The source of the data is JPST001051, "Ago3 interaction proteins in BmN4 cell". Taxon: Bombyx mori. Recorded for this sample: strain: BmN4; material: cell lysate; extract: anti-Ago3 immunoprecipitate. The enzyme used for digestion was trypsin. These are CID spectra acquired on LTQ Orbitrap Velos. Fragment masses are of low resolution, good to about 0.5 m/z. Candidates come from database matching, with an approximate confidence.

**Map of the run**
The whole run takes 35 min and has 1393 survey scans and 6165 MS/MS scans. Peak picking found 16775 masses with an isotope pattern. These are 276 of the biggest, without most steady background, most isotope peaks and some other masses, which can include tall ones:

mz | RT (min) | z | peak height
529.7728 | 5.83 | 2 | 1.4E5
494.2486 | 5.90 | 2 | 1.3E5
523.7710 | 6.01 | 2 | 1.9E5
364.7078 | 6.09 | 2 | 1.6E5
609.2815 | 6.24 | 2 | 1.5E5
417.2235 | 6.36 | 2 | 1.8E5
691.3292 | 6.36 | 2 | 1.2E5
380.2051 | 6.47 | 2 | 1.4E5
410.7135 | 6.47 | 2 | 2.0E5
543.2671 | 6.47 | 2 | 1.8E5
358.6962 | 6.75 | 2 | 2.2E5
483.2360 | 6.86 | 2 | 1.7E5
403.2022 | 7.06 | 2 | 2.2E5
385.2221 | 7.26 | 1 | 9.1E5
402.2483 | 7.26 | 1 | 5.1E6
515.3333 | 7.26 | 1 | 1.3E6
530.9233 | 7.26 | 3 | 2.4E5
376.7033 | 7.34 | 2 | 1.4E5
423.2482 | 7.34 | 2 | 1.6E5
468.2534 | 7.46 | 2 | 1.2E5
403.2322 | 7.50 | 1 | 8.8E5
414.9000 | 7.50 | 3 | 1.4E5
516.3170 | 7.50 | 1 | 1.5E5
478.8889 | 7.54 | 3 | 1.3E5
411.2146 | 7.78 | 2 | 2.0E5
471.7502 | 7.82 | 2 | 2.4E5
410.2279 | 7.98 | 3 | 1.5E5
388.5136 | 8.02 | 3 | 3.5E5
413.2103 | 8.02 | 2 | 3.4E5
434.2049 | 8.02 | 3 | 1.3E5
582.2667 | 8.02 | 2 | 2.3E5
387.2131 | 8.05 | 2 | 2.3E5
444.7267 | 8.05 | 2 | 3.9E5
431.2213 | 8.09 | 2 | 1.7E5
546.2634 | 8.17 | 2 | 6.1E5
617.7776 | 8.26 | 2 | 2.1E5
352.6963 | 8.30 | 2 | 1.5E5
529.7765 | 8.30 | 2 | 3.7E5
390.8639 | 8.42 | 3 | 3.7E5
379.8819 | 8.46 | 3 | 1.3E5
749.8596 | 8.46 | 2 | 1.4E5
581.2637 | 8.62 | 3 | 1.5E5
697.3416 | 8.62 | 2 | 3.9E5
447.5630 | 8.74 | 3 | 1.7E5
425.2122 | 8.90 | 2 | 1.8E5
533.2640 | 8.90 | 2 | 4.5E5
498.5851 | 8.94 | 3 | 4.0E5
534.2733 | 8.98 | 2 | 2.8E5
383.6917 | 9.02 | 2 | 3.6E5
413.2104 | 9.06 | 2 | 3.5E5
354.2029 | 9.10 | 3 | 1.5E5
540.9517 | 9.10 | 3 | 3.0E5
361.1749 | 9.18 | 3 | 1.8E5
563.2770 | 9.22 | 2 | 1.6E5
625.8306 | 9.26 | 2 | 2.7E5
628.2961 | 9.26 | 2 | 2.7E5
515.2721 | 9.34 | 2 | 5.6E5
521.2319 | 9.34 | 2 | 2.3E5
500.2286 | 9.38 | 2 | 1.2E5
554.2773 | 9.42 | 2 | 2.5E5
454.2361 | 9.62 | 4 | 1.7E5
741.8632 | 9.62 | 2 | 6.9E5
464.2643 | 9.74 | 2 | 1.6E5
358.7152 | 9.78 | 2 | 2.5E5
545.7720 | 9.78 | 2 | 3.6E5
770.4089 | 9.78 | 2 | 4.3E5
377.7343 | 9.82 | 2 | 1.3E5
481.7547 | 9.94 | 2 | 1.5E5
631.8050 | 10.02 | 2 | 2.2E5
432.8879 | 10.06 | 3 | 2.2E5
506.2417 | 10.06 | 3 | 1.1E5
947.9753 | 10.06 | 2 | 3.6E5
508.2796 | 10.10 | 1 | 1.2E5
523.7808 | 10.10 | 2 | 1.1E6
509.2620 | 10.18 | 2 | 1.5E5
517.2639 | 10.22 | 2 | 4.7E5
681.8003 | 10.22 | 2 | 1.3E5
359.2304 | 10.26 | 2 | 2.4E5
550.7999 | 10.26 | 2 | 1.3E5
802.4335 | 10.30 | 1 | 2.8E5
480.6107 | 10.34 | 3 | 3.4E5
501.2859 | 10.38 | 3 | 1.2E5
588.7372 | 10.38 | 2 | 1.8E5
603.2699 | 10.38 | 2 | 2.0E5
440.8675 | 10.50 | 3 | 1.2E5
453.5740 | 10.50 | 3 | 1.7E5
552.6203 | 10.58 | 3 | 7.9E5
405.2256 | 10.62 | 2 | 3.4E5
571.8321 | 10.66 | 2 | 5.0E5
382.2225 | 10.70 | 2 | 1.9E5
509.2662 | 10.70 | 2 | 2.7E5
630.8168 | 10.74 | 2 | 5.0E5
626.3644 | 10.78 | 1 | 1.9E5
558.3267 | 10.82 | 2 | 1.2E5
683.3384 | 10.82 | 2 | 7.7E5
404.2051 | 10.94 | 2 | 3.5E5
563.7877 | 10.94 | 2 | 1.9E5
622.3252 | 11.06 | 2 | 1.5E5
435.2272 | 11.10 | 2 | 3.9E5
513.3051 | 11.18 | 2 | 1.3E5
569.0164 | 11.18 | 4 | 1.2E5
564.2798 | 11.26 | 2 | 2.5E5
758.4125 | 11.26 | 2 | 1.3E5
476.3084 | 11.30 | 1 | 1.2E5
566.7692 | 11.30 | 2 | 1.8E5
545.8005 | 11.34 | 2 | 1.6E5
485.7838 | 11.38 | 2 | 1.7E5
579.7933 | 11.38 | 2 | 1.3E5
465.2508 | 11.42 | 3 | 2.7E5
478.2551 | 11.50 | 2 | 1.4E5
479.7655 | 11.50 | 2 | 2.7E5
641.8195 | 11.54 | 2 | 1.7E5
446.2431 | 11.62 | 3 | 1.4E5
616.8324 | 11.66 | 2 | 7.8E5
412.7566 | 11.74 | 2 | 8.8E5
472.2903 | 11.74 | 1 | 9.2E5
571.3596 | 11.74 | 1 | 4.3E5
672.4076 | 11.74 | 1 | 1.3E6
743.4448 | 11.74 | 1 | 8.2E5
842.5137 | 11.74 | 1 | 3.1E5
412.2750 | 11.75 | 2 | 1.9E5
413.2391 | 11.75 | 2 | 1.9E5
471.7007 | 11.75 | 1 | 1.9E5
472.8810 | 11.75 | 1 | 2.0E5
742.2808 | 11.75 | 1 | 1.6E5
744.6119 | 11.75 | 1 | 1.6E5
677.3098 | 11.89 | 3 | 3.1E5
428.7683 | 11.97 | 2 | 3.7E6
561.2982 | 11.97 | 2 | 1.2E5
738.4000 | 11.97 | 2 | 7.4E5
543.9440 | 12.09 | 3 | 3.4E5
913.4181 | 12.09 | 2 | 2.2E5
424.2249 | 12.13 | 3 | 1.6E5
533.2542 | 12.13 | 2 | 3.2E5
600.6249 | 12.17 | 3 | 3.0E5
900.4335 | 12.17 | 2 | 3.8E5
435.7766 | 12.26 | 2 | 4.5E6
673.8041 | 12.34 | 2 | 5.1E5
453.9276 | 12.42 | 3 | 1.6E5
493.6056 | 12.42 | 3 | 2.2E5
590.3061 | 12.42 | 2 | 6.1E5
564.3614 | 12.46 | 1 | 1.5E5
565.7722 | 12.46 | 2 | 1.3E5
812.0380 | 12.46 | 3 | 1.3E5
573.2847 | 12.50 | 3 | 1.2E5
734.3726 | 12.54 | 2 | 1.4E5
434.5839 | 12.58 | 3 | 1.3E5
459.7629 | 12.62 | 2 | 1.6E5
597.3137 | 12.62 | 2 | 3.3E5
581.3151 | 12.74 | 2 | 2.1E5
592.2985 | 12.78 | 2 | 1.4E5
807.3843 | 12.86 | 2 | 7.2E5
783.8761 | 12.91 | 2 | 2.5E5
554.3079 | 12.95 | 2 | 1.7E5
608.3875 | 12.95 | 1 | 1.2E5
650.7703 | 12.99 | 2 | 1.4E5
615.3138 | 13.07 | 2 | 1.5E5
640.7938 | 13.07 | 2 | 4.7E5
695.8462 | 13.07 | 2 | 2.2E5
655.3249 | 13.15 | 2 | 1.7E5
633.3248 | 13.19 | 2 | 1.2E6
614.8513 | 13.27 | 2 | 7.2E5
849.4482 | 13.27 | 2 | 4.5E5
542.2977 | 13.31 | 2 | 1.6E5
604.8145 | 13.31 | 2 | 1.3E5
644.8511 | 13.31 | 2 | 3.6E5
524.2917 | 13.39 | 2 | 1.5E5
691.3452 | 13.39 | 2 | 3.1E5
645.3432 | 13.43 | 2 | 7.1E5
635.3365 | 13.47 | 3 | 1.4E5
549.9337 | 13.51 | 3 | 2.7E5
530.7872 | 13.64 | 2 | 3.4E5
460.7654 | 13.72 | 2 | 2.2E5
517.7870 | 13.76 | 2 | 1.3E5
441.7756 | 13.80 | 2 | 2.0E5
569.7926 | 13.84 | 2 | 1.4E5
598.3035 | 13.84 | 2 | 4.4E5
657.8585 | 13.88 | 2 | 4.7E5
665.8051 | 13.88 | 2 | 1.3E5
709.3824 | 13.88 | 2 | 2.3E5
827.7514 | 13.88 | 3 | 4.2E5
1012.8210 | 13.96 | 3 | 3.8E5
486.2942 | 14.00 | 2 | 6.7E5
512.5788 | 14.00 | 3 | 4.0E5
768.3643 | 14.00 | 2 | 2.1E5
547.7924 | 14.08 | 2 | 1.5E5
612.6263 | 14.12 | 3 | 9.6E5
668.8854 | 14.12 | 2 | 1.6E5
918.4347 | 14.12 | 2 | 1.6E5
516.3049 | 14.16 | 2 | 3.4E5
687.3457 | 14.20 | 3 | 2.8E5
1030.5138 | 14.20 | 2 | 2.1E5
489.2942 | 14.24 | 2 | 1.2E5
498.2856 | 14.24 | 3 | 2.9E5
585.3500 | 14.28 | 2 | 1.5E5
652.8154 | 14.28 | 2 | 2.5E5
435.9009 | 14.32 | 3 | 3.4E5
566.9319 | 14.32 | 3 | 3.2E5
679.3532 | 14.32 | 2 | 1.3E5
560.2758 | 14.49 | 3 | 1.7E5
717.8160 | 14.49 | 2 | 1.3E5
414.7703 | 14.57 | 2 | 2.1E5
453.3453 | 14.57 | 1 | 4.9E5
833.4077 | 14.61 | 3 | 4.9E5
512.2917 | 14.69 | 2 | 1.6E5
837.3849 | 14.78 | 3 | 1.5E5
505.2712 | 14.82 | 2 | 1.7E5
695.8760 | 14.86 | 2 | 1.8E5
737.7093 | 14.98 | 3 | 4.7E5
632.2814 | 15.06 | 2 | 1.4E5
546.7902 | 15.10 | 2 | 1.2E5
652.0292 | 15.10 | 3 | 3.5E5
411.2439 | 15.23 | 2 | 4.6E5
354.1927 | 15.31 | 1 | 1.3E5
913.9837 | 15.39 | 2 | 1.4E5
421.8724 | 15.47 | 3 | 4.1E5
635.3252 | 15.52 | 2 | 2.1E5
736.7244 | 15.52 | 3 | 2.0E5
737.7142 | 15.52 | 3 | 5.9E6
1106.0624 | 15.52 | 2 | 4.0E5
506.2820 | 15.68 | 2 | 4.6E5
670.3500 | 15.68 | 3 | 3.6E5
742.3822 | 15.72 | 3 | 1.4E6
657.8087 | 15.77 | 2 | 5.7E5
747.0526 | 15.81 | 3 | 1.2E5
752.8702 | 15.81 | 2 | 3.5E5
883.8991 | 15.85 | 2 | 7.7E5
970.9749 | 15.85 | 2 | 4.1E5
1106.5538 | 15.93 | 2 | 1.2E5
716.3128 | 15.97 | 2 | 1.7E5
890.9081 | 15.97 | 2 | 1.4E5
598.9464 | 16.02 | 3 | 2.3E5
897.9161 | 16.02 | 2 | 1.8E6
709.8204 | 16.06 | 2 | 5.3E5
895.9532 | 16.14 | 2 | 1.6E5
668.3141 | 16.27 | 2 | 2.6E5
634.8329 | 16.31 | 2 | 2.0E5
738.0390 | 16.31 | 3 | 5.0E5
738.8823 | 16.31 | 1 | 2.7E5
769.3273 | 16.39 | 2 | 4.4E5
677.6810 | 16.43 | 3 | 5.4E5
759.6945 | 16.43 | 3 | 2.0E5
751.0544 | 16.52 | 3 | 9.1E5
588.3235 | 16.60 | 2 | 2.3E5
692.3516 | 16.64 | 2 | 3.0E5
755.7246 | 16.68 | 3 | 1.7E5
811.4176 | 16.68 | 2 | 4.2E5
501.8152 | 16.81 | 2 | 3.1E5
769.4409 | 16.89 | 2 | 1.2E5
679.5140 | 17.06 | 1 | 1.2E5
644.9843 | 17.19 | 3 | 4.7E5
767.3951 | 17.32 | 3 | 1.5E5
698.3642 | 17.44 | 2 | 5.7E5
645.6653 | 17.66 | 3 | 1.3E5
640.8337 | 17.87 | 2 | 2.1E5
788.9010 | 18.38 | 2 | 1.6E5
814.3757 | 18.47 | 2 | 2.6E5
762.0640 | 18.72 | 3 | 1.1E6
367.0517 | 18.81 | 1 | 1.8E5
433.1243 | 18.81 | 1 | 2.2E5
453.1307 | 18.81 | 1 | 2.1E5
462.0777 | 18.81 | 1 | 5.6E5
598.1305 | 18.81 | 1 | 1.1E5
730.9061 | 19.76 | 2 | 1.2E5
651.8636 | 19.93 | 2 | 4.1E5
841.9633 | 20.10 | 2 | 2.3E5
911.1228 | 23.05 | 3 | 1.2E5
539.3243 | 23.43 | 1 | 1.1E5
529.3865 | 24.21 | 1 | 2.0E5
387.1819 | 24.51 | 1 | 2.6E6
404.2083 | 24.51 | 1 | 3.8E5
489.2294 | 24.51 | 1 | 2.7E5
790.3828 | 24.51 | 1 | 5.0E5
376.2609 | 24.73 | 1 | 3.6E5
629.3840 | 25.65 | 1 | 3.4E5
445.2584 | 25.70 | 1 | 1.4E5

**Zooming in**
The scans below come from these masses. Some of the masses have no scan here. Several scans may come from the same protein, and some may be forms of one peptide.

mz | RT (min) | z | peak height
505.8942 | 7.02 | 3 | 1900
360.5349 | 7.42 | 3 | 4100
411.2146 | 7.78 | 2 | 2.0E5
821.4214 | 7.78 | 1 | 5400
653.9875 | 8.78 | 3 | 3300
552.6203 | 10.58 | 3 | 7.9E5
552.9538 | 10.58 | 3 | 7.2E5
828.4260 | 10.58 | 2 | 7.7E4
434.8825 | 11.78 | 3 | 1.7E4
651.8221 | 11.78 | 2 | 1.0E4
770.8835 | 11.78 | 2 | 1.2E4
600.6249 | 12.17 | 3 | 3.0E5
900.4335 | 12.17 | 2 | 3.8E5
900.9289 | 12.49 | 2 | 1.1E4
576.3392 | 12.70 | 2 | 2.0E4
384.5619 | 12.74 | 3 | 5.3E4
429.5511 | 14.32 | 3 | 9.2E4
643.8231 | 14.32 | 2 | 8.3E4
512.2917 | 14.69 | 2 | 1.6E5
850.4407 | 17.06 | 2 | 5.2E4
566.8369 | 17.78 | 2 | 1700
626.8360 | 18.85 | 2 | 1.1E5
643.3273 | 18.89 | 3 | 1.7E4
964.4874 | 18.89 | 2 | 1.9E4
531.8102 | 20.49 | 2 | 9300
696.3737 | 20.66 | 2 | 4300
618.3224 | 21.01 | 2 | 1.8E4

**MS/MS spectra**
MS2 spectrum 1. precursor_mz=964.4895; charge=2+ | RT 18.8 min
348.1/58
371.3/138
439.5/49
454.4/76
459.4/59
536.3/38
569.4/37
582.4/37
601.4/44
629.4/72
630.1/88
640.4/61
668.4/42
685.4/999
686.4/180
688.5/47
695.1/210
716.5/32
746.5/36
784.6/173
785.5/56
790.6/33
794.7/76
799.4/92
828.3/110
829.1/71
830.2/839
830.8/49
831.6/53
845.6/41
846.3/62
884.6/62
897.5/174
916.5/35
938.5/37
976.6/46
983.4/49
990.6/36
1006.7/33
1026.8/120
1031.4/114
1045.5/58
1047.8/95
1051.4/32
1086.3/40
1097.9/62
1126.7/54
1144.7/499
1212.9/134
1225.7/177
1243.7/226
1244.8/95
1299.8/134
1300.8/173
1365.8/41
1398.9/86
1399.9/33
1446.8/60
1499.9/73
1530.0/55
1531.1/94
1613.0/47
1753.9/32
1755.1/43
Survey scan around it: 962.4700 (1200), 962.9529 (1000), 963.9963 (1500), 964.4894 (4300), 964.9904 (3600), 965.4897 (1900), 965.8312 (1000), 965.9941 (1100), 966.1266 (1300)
Likeliest peptide: PMGIMVSDAELVPLANDR
Certainty: 0.99
Source protein: Piwi-like protein Ago3 (AGO3, A9ZSZ2)
Marked peaks:
371.3,a4
601.4,a6
629.4,b6
668.4,y6-NH3
685.4,y6
686.4,y6 isotope
688.5,a7
716.5,b7
784.6,y7
785.5,y7 isotope
831.6,b8
884.6,b9-H2O
897.5,y8
1026.8,y9
1031.4,b10
1097.9,y10
1126.7,b11-H2O
1144.7,b11
1212.9,y11
1225.7,b12-H2O
1243.7,b12
1244.8,b12 isotope
1299.8,y12
1398.9,y13
1399.9,y13 isotope
1530.0,y14
1753.9,b17

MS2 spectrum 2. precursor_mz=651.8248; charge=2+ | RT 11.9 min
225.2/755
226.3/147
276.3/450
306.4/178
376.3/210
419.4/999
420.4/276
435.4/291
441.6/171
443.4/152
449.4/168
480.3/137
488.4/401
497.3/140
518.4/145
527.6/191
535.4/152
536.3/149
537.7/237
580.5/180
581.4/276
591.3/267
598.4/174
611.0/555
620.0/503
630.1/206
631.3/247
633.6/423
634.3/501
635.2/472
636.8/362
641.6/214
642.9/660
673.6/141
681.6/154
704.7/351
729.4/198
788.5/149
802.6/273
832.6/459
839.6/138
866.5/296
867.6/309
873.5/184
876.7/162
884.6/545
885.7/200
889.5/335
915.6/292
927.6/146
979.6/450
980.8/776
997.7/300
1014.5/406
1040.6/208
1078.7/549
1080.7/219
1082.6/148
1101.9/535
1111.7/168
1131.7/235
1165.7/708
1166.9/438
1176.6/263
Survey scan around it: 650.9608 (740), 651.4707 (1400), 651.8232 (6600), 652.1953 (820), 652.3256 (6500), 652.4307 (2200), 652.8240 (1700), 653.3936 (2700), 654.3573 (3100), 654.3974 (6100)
Likeliest peptide: HSVM(+15.99)QAVDIMR
Certainty: 0.90
Source protein: Piwi-like protein Ago3 (AGO3, A9ZSZ2)
Marked peaks:
225.2,b2
306.4,y2 or b3-H2O
419.4,y3
420.4,y3 isotope
443.4,a4
581.4,b5-H2O
633.6,y5
642.9,prec-H2O^2+
704.7,y6
832.6,y7
866.5,b8-H2O
867.6,b8-NH3
884.6,b8
885.7,b8 isotope
979.6,y8
997.7,b9
1078.7,y9
1111.7,b10-NH3
1165.7,y10
1166.9,y10 isotope

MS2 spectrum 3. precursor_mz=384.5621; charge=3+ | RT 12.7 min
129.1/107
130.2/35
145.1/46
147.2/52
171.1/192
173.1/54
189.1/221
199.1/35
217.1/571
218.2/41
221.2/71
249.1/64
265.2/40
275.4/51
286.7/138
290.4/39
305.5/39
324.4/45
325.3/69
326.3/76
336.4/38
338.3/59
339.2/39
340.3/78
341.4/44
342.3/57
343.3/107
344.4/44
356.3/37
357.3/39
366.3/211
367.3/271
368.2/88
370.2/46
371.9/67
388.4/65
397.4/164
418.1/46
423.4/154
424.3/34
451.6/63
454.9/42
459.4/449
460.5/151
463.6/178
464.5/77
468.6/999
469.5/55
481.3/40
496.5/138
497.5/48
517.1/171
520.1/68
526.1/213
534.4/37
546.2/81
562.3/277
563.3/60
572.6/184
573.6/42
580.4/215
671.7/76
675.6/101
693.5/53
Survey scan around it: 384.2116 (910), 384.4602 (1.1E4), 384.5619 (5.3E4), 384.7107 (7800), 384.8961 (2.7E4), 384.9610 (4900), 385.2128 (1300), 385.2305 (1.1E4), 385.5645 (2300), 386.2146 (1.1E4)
Likeliest peptide: TDTYVLALKK
Certainty: 0.99
Source protein: Piwi-like protein Ago3 (AGO3, A9ZSZ2)
Marked peaks:
129.1,y1-H2O
147.2,y1
189.1,a2
217.1,b2
286.7,y5^2+
388.4,y3
459.4,y4
460.5,y4 isotope
468.6,y8^2+
481.3,b4
517.1,y9-H2O^2+
526.1,y9^2+
562.3,b5-H2O
563.3,b5-H2O isotope
572.6,y5
573.6,y5 isotope
580.4,b5
671.7,y6
693.5,b6

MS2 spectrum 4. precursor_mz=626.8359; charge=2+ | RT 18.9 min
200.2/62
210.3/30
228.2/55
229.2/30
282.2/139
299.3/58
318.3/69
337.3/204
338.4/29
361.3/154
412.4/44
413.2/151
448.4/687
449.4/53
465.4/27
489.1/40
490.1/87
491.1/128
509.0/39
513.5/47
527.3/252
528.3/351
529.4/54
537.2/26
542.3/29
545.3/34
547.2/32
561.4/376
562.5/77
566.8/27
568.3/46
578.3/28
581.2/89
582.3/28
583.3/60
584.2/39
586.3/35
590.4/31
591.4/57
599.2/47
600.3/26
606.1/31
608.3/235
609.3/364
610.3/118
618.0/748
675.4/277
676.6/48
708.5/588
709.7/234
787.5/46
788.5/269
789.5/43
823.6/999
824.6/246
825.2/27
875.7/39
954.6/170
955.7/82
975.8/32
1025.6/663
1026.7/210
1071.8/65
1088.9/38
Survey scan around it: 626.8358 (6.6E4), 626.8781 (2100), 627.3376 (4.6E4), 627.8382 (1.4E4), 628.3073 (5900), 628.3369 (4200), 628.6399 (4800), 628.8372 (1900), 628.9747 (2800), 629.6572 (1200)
Likeliest peptide: QVAMDFLSTLK
Certainty: 0.99
Source protein: Piwi-like protein Ago3 (AGO3, A9ZSZ2)
Marked peaks:
200.2,a2
210.3,b2-H2O
228.2,b2
282.2,b3-NH3
299.3,b3
361.3,y3
413.2,b4-NH3
448.4,y4
449.4,y4 isotope
513.5,y9^2+
527.3,b5-H2O
528.3,b5-NH3
529.4,b5-NH3 isotope
545.3,b5
561.4,y5
562.5,y5 isotope
618.0,prec-H2O^2+
675.4,b6-NH3
676.6,b6-NH3 isotope
708.5,y6
709.7,y6 isotope
787.5,b7-H2O
788.5,b7-NH3
789.5,b7-NH3 isotope
823.6,y7
824.6,y7 isotope
954.6,y8
955.7,y8 isotope
1025.6,y9
1026.7,y9 isotope

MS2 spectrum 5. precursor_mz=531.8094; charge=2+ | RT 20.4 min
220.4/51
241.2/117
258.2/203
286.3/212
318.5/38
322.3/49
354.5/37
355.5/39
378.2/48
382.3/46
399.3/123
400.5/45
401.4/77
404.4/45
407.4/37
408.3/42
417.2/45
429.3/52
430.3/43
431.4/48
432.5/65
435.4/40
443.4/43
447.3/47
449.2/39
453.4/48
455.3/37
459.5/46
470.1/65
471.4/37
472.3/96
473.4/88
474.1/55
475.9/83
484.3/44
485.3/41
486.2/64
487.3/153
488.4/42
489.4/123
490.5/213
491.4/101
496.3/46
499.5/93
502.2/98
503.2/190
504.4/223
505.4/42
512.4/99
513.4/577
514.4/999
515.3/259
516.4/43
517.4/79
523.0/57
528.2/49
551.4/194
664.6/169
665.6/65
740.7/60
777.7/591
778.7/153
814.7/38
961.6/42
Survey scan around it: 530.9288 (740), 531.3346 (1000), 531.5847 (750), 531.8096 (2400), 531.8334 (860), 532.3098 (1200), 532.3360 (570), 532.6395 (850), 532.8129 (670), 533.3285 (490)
Likeliest peptide: WVLLFTQR
Certainty: 0.40
Source protein: Piwi-like protein Ago3 (AGO3, A9ZSZ2), if the peptide is right
Marked peaks:
258.2,a2
286.3,b2
399.3,b3
400.5,b3 isotope
404.4,y3
512.4,b4
551.4,y4
664.6,y5
665.6,y5 isotope
777.7,y6
778.7,y6 isotope

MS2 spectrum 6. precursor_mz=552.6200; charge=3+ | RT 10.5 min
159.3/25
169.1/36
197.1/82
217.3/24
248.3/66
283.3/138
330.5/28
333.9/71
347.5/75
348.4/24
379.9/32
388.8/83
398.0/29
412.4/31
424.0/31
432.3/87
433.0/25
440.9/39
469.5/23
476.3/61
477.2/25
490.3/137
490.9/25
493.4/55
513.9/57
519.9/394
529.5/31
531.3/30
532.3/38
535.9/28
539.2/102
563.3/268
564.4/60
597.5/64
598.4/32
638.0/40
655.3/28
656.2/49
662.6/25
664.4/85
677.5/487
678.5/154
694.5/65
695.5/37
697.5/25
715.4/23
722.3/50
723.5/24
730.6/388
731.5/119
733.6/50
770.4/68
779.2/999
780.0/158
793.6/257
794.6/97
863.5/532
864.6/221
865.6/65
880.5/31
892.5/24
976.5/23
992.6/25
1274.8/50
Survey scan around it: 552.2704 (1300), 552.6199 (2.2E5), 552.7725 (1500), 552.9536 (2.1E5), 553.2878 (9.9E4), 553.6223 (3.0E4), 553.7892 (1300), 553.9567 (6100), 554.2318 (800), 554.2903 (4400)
Likeliest peptide: VPGKPNAEWNSEVTK
Certainty: 0.99
Source protein: Piwi-like protein Ago3 (AGO3, A9ZSZ2)
Marked peaks:
159.3,immonium W
169.1,a2
197.1,b2
248.3,y2
347.5,y3
432.3,y7^2+
476.3,y4
477.2,y4 isotope
490.3,b9^2+
519.9,y14^3+
532.3,y9^2+
563.3,y5
564.4,y5 isotope
638.0,y11^2+
655.3,b12^2+
664.4,b7
677.5,y6
678.5,y6 isotope
730.6,y13^2+
779.2,y14^2+
793.6,b8
794.6,b8 isotope
863.5,y7
864.6,y7 isotope
992.6,y8
1274.8,y11

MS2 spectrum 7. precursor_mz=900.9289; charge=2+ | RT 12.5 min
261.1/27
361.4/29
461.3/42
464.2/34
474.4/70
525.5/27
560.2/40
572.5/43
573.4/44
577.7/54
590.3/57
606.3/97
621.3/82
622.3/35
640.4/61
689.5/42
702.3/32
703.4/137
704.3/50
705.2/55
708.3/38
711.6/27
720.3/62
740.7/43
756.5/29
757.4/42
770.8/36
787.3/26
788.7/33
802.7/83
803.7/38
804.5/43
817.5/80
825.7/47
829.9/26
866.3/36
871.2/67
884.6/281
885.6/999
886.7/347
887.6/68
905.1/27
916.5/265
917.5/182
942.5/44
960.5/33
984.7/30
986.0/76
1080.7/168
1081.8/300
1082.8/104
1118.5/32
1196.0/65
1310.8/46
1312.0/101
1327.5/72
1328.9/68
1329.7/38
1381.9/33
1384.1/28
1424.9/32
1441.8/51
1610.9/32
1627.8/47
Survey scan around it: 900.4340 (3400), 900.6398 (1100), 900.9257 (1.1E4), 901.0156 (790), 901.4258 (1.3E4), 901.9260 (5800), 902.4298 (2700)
Likeliest peptide: VC(+57.02)C(+57.02)ADNPVPSQVIN(+0.98)AR
Certainty: 0.85
Source protein: Piwi-like protein Ago3 (AGO3, A9ZSZ2)
Marked peaks:
474.4,y4
573.4,y5
606.3,b5
702.3,b6-H2O
703.4,b6-NH3
704.3,b6-NH3 isotope
720.3,b6
817.5,b7
885.6,y8
886.7,y8 isotope
916.5,b8
917.5,b8 isotope
984.7,y9
1081.8,y10
1082.8,y10 isotope
1310.8,y12
1327.5,b12
1381.9,y13

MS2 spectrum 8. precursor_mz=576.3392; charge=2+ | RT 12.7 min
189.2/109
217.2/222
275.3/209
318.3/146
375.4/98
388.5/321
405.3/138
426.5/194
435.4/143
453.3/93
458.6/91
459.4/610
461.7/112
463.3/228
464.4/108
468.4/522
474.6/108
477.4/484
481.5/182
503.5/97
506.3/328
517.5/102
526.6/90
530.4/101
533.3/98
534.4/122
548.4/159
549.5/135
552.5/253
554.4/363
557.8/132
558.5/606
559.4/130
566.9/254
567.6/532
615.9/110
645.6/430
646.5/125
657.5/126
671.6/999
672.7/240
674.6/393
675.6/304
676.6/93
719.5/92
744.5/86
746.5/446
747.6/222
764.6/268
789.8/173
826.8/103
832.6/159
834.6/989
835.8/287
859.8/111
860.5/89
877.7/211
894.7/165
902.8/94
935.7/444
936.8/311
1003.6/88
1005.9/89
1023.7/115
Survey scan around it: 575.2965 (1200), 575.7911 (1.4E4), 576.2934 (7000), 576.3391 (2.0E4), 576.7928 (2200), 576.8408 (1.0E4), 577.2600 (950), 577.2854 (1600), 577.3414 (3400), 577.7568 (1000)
The same neutral mass as scan 3, in a different charge state and at about the same time. Recurring here: scan 3's b2, y3, y4, y6 and y8^2+.
Likeliest peptide: TDTYVLALKK
Certainty: 0.99
Source protein: Piwi-like protein Ago3 (AGO3, A9ZSZ2)
Marked peaks:
189.2,a2
217.2,b2
275.3,y2
318.3,b3
388.5,y3
453.3,a4
459.4,y4
463.3,b4-H2O
468.4,y8^2+
567.6,prec-H2O^2+
671.6,y6
672.7,y6 isotope
746.5,b7-H2O
747.6,b7-H2O isotope
764.6,b7
834.6,y7
835.8,y7 isotope
877.7,b8
935.7,y8
936.8,y8 isotope

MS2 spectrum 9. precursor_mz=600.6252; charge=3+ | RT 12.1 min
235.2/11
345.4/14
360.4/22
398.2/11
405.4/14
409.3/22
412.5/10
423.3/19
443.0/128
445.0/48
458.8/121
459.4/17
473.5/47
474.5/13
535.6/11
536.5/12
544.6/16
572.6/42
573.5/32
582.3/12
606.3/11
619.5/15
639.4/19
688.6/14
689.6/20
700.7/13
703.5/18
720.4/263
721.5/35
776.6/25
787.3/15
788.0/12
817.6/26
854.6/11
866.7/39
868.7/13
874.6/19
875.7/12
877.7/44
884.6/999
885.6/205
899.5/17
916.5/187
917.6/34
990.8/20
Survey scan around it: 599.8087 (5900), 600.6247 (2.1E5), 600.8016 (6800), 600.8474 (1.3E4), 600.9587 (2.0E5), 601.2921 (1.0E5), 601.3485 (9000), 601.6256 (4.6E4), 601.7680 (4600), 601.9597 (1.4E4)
Compared with scan 7, the neutral mass is about 0.99 Da lighter. Shared peaks include scan 7's b6, b7 and b8.
Likeliest peptide: VC(+57.02)C(+57.02)ADNPVPSQVINAR
Certainty: 0.99
Source protein: Piwi-like protein Ago3 (AGO3, A9ZSZ2)
Marked peaks:
360.4,y3
409.3,b7^2+
443.0,y8^2+
458.8,b8^2+
473.5,y4
474.5,y4 isotope
572.6,y5
720.4,b6
721.5,b6 isotope
817.6,b7
866.7,y8-H2O
884.6,y8
885.6,y8 isotope
916.5,b8
917.6,b8 isotope

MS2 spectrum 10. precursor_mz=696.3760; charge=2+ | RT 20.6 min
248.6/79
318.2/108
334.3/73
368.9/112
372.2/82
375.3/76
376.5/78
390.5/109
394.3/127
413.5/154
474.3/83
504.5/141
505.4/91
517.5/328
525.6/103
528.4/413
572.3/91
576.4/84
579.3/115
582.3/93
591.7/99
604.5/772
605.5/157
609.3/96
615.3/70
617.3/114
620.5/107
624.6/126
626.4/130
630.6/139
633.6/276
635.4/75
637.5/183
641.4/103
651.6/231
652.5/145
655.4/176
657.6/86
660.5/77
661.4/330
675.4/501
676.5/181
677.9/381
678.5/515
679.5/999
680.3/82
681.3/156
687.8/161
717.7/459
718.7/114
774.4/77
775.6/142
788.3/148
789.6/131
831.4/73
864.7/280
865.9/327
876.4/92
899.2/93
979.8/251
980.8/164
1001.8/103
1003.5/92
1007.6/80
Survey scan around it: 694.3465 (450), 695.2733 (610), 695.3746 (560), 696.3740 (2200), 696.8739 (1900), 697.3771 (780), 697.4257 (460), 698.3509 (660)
Likeliest peptide: (-17.03)-QVAMDFLSTLKR
Certainty: 0.40
Source protein: Piwi-like protein Ago3 (AGO3, A9ZSZ2), if the peptide is right
Marked peaks:
413.5,b4
517.5,y4
528.4,b5
591.7,y10^2+
604.5,y5
605.5,y5 isotope
675.4,b6
676.5,b6 isotope
687.8,prec-H2O^2+
717.7,y6
718.7,y6 isotope
864.7,y7
979.8,y8
980.8,y8 isotope

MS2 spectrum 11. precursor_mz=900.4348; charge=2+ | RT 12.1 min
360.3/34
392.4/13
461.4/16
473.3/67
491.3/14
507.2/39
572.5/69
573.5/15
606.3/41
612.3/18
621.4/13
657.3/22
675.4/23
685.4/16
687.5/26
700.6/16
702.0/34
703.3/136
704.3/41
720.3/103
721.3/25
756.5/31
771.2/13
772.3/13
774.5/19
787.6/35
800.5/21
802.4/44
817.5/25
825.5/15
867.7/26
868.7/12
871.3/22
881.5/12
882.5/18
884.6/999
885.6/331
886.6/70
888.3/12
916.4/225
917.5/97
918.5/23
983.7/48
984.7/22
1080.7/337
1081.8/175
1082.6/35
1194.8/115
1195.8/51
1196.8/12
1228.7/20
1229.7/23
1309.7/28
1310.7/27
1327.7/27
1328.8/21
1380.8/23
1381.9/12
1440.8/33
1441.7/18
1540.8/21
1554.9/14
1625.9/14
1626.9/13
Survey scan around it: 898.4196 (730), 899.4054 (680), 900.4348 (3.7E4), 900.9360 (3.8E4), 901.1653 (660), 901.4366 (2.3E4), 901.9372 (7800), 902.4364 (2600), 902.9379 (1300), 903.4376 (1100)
The same neutral mass as scan 9, at another charge and at about the same time. The peaks in common include that scan's b6, b7, b8, y3, y5 and y8.
Likeliest peptide: VC(+57.02)C(+57.02)ADNPVPSQVINAR
Certainty: 0.99
Source protein: Piwi-like protein Ago3 (AGO3, A9ZSZ2)
Marked peaks:
360.3,y3
572.5,y5
573.5,y5 isotope
606.3,b5
703.3,b6-NH3
704.3,b6-NH3 isotope
720.3,b6
721.3,b6 isotope
787.6,y7
800.5,b7-NH3
817.5,b7
867.7,y8-NH3
868.7,y8-NH3 isotope
884.6,y8
885.6,y8 isotope
916.4,b8
917.5,b8 isotope
983.7,y9
984.7,y9 isotope
1080.7,y10
1081.8,y10 isotope
1194.8,y11
1195.8,y11 isotope
1228.7,b11
1327.7,b12
1328.8,b12 isotope
1380.8,y13
1381.9,y13 isotope
1440.8,b13
1441.7,b13 isotope
1540.8,y14

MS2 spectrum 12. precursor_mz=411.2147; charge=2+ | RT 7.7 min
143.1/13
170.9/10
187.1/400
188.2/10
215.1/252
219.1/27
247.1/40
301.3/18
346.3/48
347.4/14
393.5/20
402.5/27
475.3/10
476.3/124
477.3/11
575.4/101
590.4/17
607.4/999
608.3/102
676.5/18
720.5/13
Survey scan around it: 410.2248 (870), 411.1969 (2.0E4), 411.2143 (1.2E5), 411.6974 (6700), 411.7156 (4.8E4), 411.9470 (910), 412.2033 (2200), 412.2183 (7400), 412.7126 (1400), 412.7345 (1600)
Likeliest peptide: TLMNTNK
Certainty: 0.95
Source protein: Piwi-like protein Ago3 (AGO3, A9ZSZ2)
Marked peaks:
187.1,a2
215.1,b2
346.3,b3
402.5,prec-H2O^2+
476.3,y4
477.3,y4 isotope
607.4,y5
608.3,y5 isotope

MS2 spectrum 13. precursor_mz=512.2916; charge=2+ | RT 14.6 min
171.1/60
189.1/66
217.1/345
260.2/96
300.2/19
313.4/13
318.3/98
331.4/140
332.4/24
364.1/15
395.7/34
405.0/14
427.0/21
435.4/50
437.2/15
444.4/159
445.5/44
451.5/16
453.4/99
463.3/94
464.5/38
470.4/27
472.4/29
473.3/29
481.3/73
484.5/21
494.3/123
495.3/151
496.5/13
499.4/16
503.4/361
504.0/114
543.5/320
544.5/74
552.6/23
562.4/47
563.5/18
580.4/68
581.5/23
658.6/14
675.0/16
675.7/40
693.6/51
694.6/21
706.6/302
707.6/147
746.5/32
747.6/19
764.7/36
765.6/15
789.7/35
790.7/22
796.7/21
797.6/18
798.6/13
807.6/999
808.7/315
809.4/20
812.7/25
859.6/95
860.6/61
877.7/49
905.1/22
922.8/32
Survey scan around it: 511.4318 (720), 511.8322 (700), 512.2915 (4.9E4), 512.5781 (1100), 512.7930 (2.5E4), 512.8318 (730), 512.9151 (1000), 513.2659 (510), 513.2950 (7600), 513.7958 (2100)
Compared with scan 8, this peptide measures about 128.10 Da lighter. Recurring here: that scan's b2 and b3. Shifted by that mass: scan 8's y3 to 260.2 (y2 here), y4 to 331.4 (y3 here), y6 to 543.5 (y5 here), y7 to 706.6 (y6 here), y8 to 807.6 (y7 here).
Likeliest peptide: TDTYVLALK
Certainty: 0.99
Source protein: Piwi-like protein Ago3 (AGO3, A9ZSZ2)
Marked peaks:
217.1,b2
260.2,y2
300.2,b3-H2O
318.3,b3
331.4,y3
444.4,y4
445.5,y4 isotope
463.3,b4-H2O
481.3,b4
503.4,prec-H2O^2+
543.5,y5
544.5,y5 isotope
562.4,b5-H2O
563.5,b5-H2O isotope
580.4,b5
581.5,b5 isotope
693.6,b6
694.6,b6 isotope
706.6,y6
707.6,y6 isotope
746.5,b7-H2O
747.6,b7-H2O isotope
789.7,y7-H2O
790.7,y7-H2O isotope
807.6,y7
808.7,y7 isotope
859.6,b8-H2O
860.6,b8-H2O isotope

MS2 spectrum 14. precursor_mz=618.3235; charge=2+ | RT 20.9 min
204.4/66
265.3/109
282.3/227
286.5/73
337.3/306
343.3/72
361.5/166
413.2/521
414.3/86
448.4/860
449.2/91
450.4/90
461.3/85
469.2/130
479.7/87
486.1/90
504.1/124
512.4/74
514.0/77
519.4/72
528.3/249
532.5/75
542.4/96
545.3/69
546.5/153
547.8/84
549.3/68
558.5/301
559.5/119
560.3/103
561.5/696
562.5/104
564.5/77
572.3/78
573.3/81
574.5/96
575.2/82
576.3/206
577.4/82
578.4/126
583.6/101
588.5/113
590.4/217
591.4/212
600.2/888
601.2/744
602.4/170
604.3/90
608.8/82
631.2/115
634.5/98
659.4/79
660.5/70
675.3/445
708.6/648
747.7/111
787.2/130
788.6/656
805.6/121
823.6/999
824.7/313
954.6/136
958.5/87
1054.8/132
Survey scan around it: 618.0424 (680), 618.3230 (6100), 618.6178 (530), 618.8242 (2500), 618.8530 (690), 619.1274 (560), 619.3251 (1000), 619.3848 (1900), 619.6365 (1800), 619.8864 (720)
Relative to scan 4, the neutral mass is about 17.02 Da lighter. Recurring here: scan 4's y3, y4, y5, y6, y7 and y8. Moved by the same mass: that scan's b3 to 282.3, b5 to 528.3.
Likeliest peptide: (-17.03)-QVAMDFLSTLK
Certainty: 0.99
Source protein: Piwi-like protein Ago3 (AGO3, A9ZSZ2)
Marked peaks:
265.3,b3-NH3
282.3,b3
343.3,y3-H2O
361.5,y3
413.2,b4
414.3,b4 isotope
448.4,y4
528.3,b5
561.5,y5
562.5,y5 isotope
675.3,b6
708.6,y6
788.6,b7
805.6,y7-H2O
823.6,y7
824.7,y7 isotope
954.6,y8
958.5,b9-H2O

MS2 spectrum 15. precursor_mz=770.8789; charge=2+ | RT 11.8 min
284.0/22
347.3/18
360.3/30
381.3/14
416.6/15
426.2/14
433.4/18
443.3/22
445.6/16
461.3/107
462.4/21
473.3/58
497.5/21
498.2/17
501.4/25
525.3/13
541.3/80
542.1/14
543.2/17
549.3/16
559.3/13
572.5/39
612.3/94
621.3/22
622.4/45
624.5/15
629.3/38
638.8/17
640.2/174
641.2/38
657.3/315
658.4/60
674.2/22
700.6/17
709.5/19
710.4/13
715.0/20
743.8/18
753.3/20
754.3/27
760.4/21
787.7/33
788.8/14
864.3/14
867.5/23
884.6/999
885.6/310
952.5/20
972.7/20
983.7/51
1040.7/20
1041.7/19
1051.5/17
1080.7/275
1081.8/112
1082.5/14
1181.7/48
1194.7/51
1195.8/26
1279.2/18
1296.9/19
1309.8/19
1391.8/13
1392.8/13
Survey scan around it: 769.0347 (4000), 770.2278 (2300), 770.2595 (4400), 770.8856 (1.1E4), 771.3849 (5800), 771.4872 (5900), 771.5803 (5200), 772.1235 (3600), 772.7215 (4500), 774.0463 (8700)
Compared with scan 9, the neutral mass is about 259.11 Da lighter. Recurring here: scan 9's y3, y4, y5 and y8. Shifted by that mass: scan 9's b6 to 461.3 (b4 here), b8 to 657.3 (b6 here).
Likeliest peptide: C(+57.02)ADNPVPSQVINAR
Certainty: 0.99
Source protein: Piwi-like protein Ago3 (AGO3, A9ZSZ2)
Marked peaks:
360.3,y3
443.3,b4-H2O
461.3,b4
462.4,b4 isotope
473.3,y4
541.3,b5-NH3
542.1,b5-NH3 isotope
572.5,y5
629.3,a6
640.2,b6-NH3
641.2,b6-NH3 isotope
657.3,b6
658.4,b6 isotope
754.3,b7
867.5,y8-NH3
884.6,y8
885.6,y8 isotope
983.7,y9
1080.7,y10
1081.8,y10 isotope
1181.7,b11
1194.7,y11
1195.8,y11 isotope

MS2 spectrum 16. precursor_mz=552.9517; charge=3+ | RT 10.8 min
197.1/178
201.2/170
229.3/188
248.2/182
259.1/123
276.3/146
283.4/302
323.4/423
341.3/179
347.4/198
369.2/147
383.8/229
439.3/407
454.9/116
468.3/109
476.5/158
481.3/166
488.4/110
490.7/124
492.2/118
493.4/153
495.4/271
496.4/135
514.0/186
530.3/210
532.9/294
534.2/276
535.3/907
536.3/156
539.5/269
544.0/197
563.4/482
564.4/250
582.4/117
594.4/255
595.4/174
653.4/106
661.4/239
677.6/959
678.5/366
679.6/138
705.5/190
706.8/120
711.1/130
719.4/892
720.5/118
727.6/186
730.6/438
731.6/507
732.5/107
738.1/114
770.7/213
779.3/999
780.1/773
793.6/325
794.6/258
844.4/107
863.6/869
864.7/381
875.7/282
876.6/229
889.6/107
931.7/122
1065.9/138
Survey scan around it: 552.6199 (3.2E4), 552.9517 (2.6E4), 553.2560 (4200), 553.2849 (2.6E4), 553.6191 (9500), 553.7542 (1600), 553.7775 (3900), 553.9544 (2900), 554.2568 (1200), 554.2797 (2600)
Relative to scan 6, the neutral mass is about 1.00 Da heavier. Shared peaks include scan 6's b2, y2, y3, y4, y5, y6, y7 and y14^2+.
Likeliest peptide: VPGKPN(+0.98)AEWNSEVTK
Certainty: 0.55
Other contenders: VPGKPNAEWN(+0.98)SEVTK, 0.35
Source protein: Piwi-like protein Ago3 (AGO3, A9ZSZ2)
Marked peaks for the first candidate:
197.1,b2
248.2,y2
347.4,y3
476.5,y4
563.4,y5
594.4,b6
677.6,y6
678.5,y6 isotope
705.5,b13^2+
779.3,y14^2+
863.6,y7
864.7,y7 isotope

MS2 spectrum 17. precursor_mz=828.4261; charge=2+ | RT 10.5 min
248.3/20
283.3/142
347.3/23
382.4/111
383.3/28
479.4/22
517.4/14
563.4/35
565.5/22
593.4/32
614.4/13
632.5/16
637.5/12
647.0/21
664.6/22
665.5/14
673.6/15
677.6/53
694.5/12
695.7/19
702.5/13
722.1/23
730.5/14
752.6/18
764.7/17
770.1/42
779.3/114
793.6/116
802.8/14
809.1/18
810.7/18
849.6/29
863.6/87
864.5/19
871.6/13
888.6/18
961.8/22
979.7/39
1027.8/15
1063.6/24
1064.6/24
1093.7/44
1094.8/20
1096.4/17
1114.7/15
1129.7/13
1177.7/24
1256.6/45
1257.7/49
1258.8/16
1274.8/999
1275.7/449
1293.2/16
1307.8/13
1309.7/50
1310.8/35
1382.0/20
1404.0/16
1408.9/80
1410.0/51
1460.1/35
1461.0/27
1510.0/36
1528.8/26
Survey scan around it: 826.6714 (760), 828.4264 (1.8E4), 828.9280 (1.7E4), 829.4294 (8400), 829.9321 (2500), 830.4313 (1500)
The same neutral mass as scan 6, at another charge and at about the same time. The peaks in common include scan 6's b8, y2, y3, y5, y6, y7, y11 and y14^2+.
Likeliest peptide: VPGKPNAEWNSEVTK
Certainty: 0.99
Source protein: Piwi-like protein Ago3 (AGO3, A9ZSZ2)
Marked peaks:
248.3,y2
347.3,y3
382.4,b4
383.3,b4 isotope
479.4,b5
563.4,y5
565.5,a6
593.4,b6
664.6,b7
677.6,y6
770.1,y14-H2O^2+
779.3,y14^2+
793.6,b8
863.6,y7
864.5,y7 isotope
961.8,b9-H2O
979.7,b9
1063.6,y9
1093.7,b10
1094.8,b10 isotope
1177.7,y10
1256.6,y11-H2O
1257.7,y11-NH3
1258.8,y11-NH3 isotope
1274.8,y11
1275.7,y11 isotope
1309.7,b12
1310.8,b12 isotope
1408.9,b13
1410.0,b13 isotope
1510.0,b14

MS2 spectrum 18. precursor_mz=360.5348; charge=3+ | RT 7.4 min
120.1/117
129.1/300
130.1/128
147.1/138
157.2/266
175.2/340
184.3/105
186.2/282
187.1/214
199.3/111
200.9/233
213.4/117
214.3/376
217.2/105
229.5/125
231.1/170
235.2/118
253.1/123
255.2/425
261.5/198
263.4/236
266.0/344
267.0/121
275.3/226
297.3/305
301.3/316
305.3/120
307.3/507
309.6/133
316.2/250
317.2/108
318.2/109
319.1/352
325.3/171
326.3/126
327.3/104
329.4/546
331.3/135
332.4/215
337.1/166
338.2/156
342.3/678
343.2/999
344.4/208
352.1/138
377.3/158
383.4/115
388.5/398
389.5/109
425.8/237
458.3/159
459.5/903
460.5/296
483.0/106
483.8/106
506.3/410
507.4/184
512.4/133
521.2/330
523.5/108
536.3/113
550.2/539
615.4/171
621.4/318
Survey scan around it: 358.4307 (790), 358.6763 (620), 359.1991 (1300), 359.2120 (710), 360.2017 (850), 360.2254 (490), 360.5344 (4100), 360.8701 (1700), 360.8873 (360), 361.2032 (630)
Likeliest peptide: DDRYAAIKK
Certainty: 0.99
Source protein: Piwi-like protein Ago3 (AGO3, A9ZSZ2)
Marked peaks:
129.1,y1-H2O
147.1,y1
231.1,b2
266.0,y5^2+
275.3,y2
388.5,y3
389.5,y3 isotope
459.5,y4
460.5,y4 isotope
483.0,y8^2+
550.2,b4
621.4,b5

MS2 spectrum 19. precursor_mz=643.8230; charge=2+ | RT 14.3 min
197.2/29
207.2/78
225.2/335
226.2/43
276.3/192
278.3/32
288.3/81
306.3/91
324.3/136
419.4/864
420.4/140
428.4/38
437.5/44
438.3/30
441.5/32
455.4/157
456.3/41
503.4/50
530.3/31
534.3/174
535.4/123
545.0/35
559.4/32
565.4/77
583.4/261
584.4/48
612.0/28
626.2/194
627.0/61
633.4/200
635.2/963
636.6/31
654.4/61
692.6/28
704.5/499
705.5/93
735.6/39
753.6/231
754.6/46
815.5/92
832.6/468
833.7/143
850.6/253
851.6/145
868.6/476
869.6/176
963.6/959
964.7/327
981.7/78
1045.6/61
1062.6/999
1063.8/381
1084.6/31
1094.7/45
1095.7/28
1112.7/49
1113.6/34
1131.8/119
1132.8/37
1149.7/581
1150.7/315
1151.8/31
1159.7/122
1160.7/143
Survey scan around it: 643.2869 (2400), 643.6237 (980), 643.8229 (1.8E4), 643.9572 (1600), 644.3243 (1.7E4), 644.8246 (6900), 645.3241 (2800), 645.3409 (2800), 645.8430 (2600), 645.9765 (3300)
Compared with scan 2, this peptide measures about 16.00 Da lighter. Recurring here: scan 2's b2, y3, y5, y6 and y7. Shifted by that mass: that scan's b8 to 868.6, b9 to 981.7, y8 to 963.6, y9 to 1062.6, y10 to 1149.7.
Likeliest peptide: HSVMQAVDIMR
Certainty: 0.99
Source protein: Piwi-like protein Ago3 (AGO3, A9ZSZ2)
Marked peaks:
197.2,a2
207.2,b2-H2O
225.2,b2
288.3,y2-H2O
306.3,y2 or b3-H2O
324.3,b3
419.4,y3
420.4,y3 isotope
437.5,b4-H2O
455.4,b4
456.3,b4 isotope
534.3,y4
565.4,b5-H2O
583.4,b5
584.4,b5 isotope
633.4,y5
635.2,prec-H2O^2+
654.4,b6
704.5,y6
705.5,y6 isotope
735.6,b7-H2O
753.6,b7
754.6,b7 isotope
815.5,y7-NH3
832.6,y7
833.7,y7 isotope
850.6,b8-H2O
851.6,b8-H2O isotope
868.6,b8
869.6,b8 isotope
963.6,y8
964.7,y8 isotope
981.7,b9
1045.6,y9-NH3
1062.6,y9
1063.8,y9 isotope
1094.7,b10-H2O
1112.7,b10
1113.6,b10 isotope
1131.8,y10-H2O
1149.7,y10
1150.7,y10 isotope

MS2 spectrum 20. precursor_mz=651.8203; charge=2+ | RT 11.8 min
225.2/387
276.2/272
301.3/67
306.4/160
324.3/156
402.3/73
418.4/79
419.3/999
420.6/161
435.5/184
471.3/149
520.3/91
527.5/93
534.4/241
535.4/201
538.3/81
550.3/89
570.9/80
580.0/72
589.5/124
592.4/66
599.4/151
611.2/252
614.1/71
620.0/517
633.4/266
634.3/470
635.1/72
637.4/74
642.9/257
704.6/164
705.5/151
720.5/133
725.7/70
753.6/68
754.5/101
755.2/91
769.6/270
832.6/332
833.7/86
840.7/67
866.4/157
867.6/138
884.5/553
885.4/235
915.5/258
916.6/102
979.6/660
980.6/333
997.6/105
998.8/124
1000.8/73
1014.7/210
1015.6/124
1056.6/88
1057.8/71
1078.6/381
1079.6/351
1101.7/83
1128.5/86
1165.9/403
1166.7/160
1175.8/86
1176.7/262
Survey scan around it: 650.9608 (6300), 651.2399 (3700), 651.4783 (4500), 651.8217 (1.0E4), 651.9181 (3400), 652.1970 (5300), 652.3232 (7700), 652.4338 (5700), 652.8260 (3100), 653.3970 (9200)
Same precursor as scan 2 and at about the same time. The peaks in common include that scan's b9, y3, y5, y6, y7, y8, y9 and y10.
Likeliest peptide: HSVM(+15.99)QAVDIMR
Certainty: 0.99
Source protein: Piwi-like protein Ago3 (AGO3, A9ZSZ2)
Marked peaks:
225.2,b2
306.4,y2 or b3-H2O
324.3,b3
402.3,y3-NH3
419.3,y3
471.3,b4
534.4,y4
599.4,b5
633.4,y5
642.9,prec-H2O^2+
704.6,y6
769.6,b7
832.6,y7
833.7,y7 isotope
866.4,b8-H2O
884.5,b8
885.4,b8 isotope
979.6,y8
980.6,y8 isotope
997.6,b9
1078.6,y9
1128.5,b10
1165.9,y10
1166.7,y10 isotope

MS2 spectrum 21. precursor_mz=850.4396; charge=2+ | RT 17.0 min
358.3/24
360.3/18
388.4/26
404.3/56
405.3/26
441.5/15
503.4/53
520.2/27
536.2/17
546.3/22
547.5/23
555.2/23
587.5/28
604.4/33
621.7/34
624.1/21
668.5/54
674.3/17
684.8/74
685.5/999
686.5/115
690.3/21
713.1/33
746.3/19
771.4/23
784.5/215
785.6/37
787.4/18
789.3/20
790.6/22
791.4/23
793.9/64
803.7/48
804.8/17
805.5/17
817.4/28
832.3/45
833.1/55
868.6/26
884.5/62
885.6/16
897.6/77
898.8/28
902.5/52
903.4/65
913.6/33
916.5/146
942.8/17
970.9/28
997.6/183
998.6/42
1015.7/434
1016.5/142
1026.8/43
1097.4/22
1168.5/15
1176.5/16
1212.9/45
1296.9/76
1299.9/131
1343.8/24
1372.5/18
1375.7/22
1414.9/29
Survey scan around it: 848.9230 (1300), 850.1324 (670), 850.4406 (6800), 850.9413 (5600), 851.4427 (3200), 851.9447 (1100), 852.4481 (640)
Relative to scan 1, this peptide measures about 228.10 Da lighter. Shared peaks include scan 1's y6, y7, y8, y9, y11 and y12. Shifted by that mass: that scan's b11 to 916.5 (b9 here), b12 to 1015.7 (b10 here).
Likeliest peptide: GIMVSDAELVPLANDR
Certainty: 0.99
Source protein: Piwi-like protein Ago3 (AGO3, A9ZSZ2)
Marked peaks:
404.3,y3
668.5,y6-NH3
685.5,y6
686.5,y6 isotope
784.5,y7
897.6,y8
916.5,b9
997.6,b10-H2O
998.6,b10-H2O isotope
1015.7,b10
1016.5,b10 isotope
1026.8,y9
1212.9,y11
1296.9,b13
1299.9,y12

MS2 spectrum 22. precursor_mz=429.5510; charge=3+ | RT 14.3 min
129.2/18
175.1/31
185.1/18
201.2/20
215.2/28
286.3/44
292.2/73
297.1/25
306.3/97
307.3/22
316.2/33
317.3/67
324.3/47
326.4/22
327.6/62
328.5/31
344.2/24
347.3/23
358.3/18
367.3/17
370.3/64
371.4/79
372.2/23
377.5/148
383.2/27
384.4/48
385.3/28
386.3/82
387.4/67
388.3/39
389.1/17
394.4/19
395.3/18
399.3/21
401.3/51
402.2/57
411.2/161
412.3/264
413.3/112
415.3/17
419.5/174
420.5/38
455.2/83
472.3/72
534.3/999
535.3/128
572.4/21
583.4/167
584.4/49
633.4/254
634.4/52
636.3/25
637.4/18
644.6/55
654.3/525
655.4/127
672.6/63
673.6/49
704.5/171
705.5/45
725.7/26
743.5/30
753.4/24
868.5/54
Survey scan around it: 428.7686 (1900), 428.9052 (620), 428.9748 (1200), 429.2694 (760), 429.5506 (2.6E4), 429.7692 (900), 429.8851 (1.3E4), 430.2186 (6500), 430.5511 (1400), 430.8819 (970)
The same neutral mass as scan 19, at another charge and at about the same time. Recurring here: that scan's b5, b6, b7, b8, y3, y4, y5 and y6.
Likeliest peptide: HSVMQAVDIMR
Certainty: 0.99
Source protein: Piwi-like protein Ago3 (AGO3, A9ZSZ2)
Marked peaks:
175.1,y1
292.2,b5^2+
306.3,y2
317.3,y5^2+
324.3,b3
377.5,b7^2+
401.3,y3-H2O
402.2,y3-NH3
419.5,y3
420.5,y3 isotope
455.2,b4
534.3,y4
535.3,y4 isotope
583.4,b5
584.4,b5 isotope
633.4,y5
634.4,y5 isotope
654.3,b6
655.4,b6 isotope
704.5,y6
705.5,y6 isotope
753.4,b7
868.5,b8

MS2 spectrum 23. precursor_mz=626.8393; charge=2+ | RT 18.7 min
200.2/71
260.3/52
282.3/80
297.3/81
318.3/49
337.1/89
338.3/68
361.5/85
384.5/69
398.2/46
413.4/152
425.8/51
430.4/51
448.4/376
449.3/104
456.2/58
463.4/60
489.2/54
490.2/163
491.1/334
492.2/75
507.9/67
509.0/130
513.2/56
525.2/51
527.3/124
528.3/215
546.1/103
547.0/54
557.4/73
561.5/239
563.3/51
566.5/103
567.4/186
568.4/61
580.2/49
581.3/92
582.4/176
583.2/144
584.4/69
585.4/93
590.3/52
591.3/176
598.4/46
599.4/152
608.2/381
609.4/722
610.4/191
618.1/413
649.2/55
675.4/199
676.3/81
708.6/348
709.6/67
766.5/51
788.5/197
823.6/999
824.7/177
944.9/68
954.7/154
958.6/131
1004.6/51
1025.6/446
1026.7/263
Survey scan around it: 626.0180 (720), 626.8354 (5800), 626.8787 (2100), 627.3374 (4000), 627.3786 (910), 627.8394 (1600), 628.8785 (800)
Same precursor as scan 4 and at about the same time. Recurring here: scan 4's y3, y4, y5, y6, y7, y8 and y9.
Likeliest peptide: QVAMDFLSTLK
Certainty: 0.99
Source protein: Piwi-like protein Ago3 (AGO3, A9ZSZ2)
Marked peaks:
200.2,a2
260.3,y2
282.3,b3-NH3
361.5,y3
413.4,b4-NH3
448.4,y4
449.3,y4 isotope
527.3,b5-H2O
528.3,b5-NH3
561.5,y5
618.1,prec-H2O^2+
675.4,b6-NH3
676.3,b6-NH3 isotope
708.6,y6
709.6,y6 isotope
788.5,b7-NH3
823.6,y7
824.7,y7 isotope
954.7,y8
1025.6,y9
1026.7,y9 isotope

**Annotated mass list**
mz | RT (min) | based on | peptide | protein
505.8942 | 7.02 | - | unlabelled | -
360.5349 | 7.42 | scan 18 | DDRYAAIKK | AGO3
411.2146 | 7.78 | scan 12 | TLMNTNK | AGO3
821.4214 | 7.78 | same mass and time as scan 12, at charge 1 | TLMNTNK | AGO3
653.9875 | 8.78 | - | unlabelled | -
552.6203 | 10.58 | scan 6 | VPGKPNAEWNSEVTK | AGO3
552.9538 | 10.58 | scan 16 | VPGKPN(+0.98)AEWNSEVTK (site uncertain) | AGO3
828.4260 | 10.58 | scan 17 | VPGKPNAEWNSEVTK | AGO3
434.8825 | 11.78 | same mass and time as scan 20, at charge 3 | HSVM(+15.99)QAVDIMR | AGO3
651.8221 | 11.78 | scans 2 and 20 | HSVM(+15.99)QAVDIMR | AGO3
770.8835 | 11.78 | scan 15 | C(+57.02)ADNPVPSQVINAR | AGO3
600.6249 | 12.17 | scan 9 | VC(+57.02)C(+57.02)ADNPVPSQVINAR | AGO3
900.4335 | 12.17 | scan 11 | VC(+57.02)C(+57.02)ADNPVPSQVINAR | AGO3
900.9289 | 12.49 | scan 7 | VC(+57.02)C(+57.02)ADNPVPSQVIN(+0.98)AR | AGO3
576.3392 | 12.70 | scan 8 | TDTYVLALKK | AGO3
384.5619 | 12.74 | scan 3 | TDTYVLALKK | AGO3
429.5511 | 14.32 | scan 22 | HSVMQAVDIMR | AGO3
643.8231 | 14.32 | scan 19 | HSVMQAVDIMR | AGO3
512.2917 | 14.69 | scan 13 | TDTYVLALK | AGO3
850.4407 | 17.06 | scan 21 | GIMVSDAELVPLANDR | AGO3
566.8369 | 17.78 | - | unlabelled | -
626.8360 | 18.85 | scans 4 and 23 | QVAMDFLSTLK | AGO3
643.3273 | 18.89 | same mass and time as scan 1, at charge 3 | PMGIMVSDAELVPLANDR | AGO3
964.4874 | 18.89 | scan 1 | PMGIMVSDAELVPLANDR | AGO3
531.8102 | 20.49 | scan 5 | WVLLFTQR (only a guess) | AGO3, if the peptide is right
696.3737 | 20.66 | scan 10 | (-17.03)-QVAMDFLSTLKR (only a guess) | AGO3, if the peptide is right
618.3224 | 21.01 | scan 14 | (-17.03)-QVAMDFLSTLK | AGO3

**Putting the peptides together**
- Scans 1, 2, 3, 4, 6, 7, 8, 9, 11, 12, 13, 14, 15, 16, 17, 18, 19, 20, 21, 22 and 23: 11 peptides of Piwi-like protein Ago3 (AGO3, A9ZSZ2). These scans cover residues 534-559, 570-580, 585-612 and 630-661 of its 926 residues. Scans 5 and 10 may belong here too.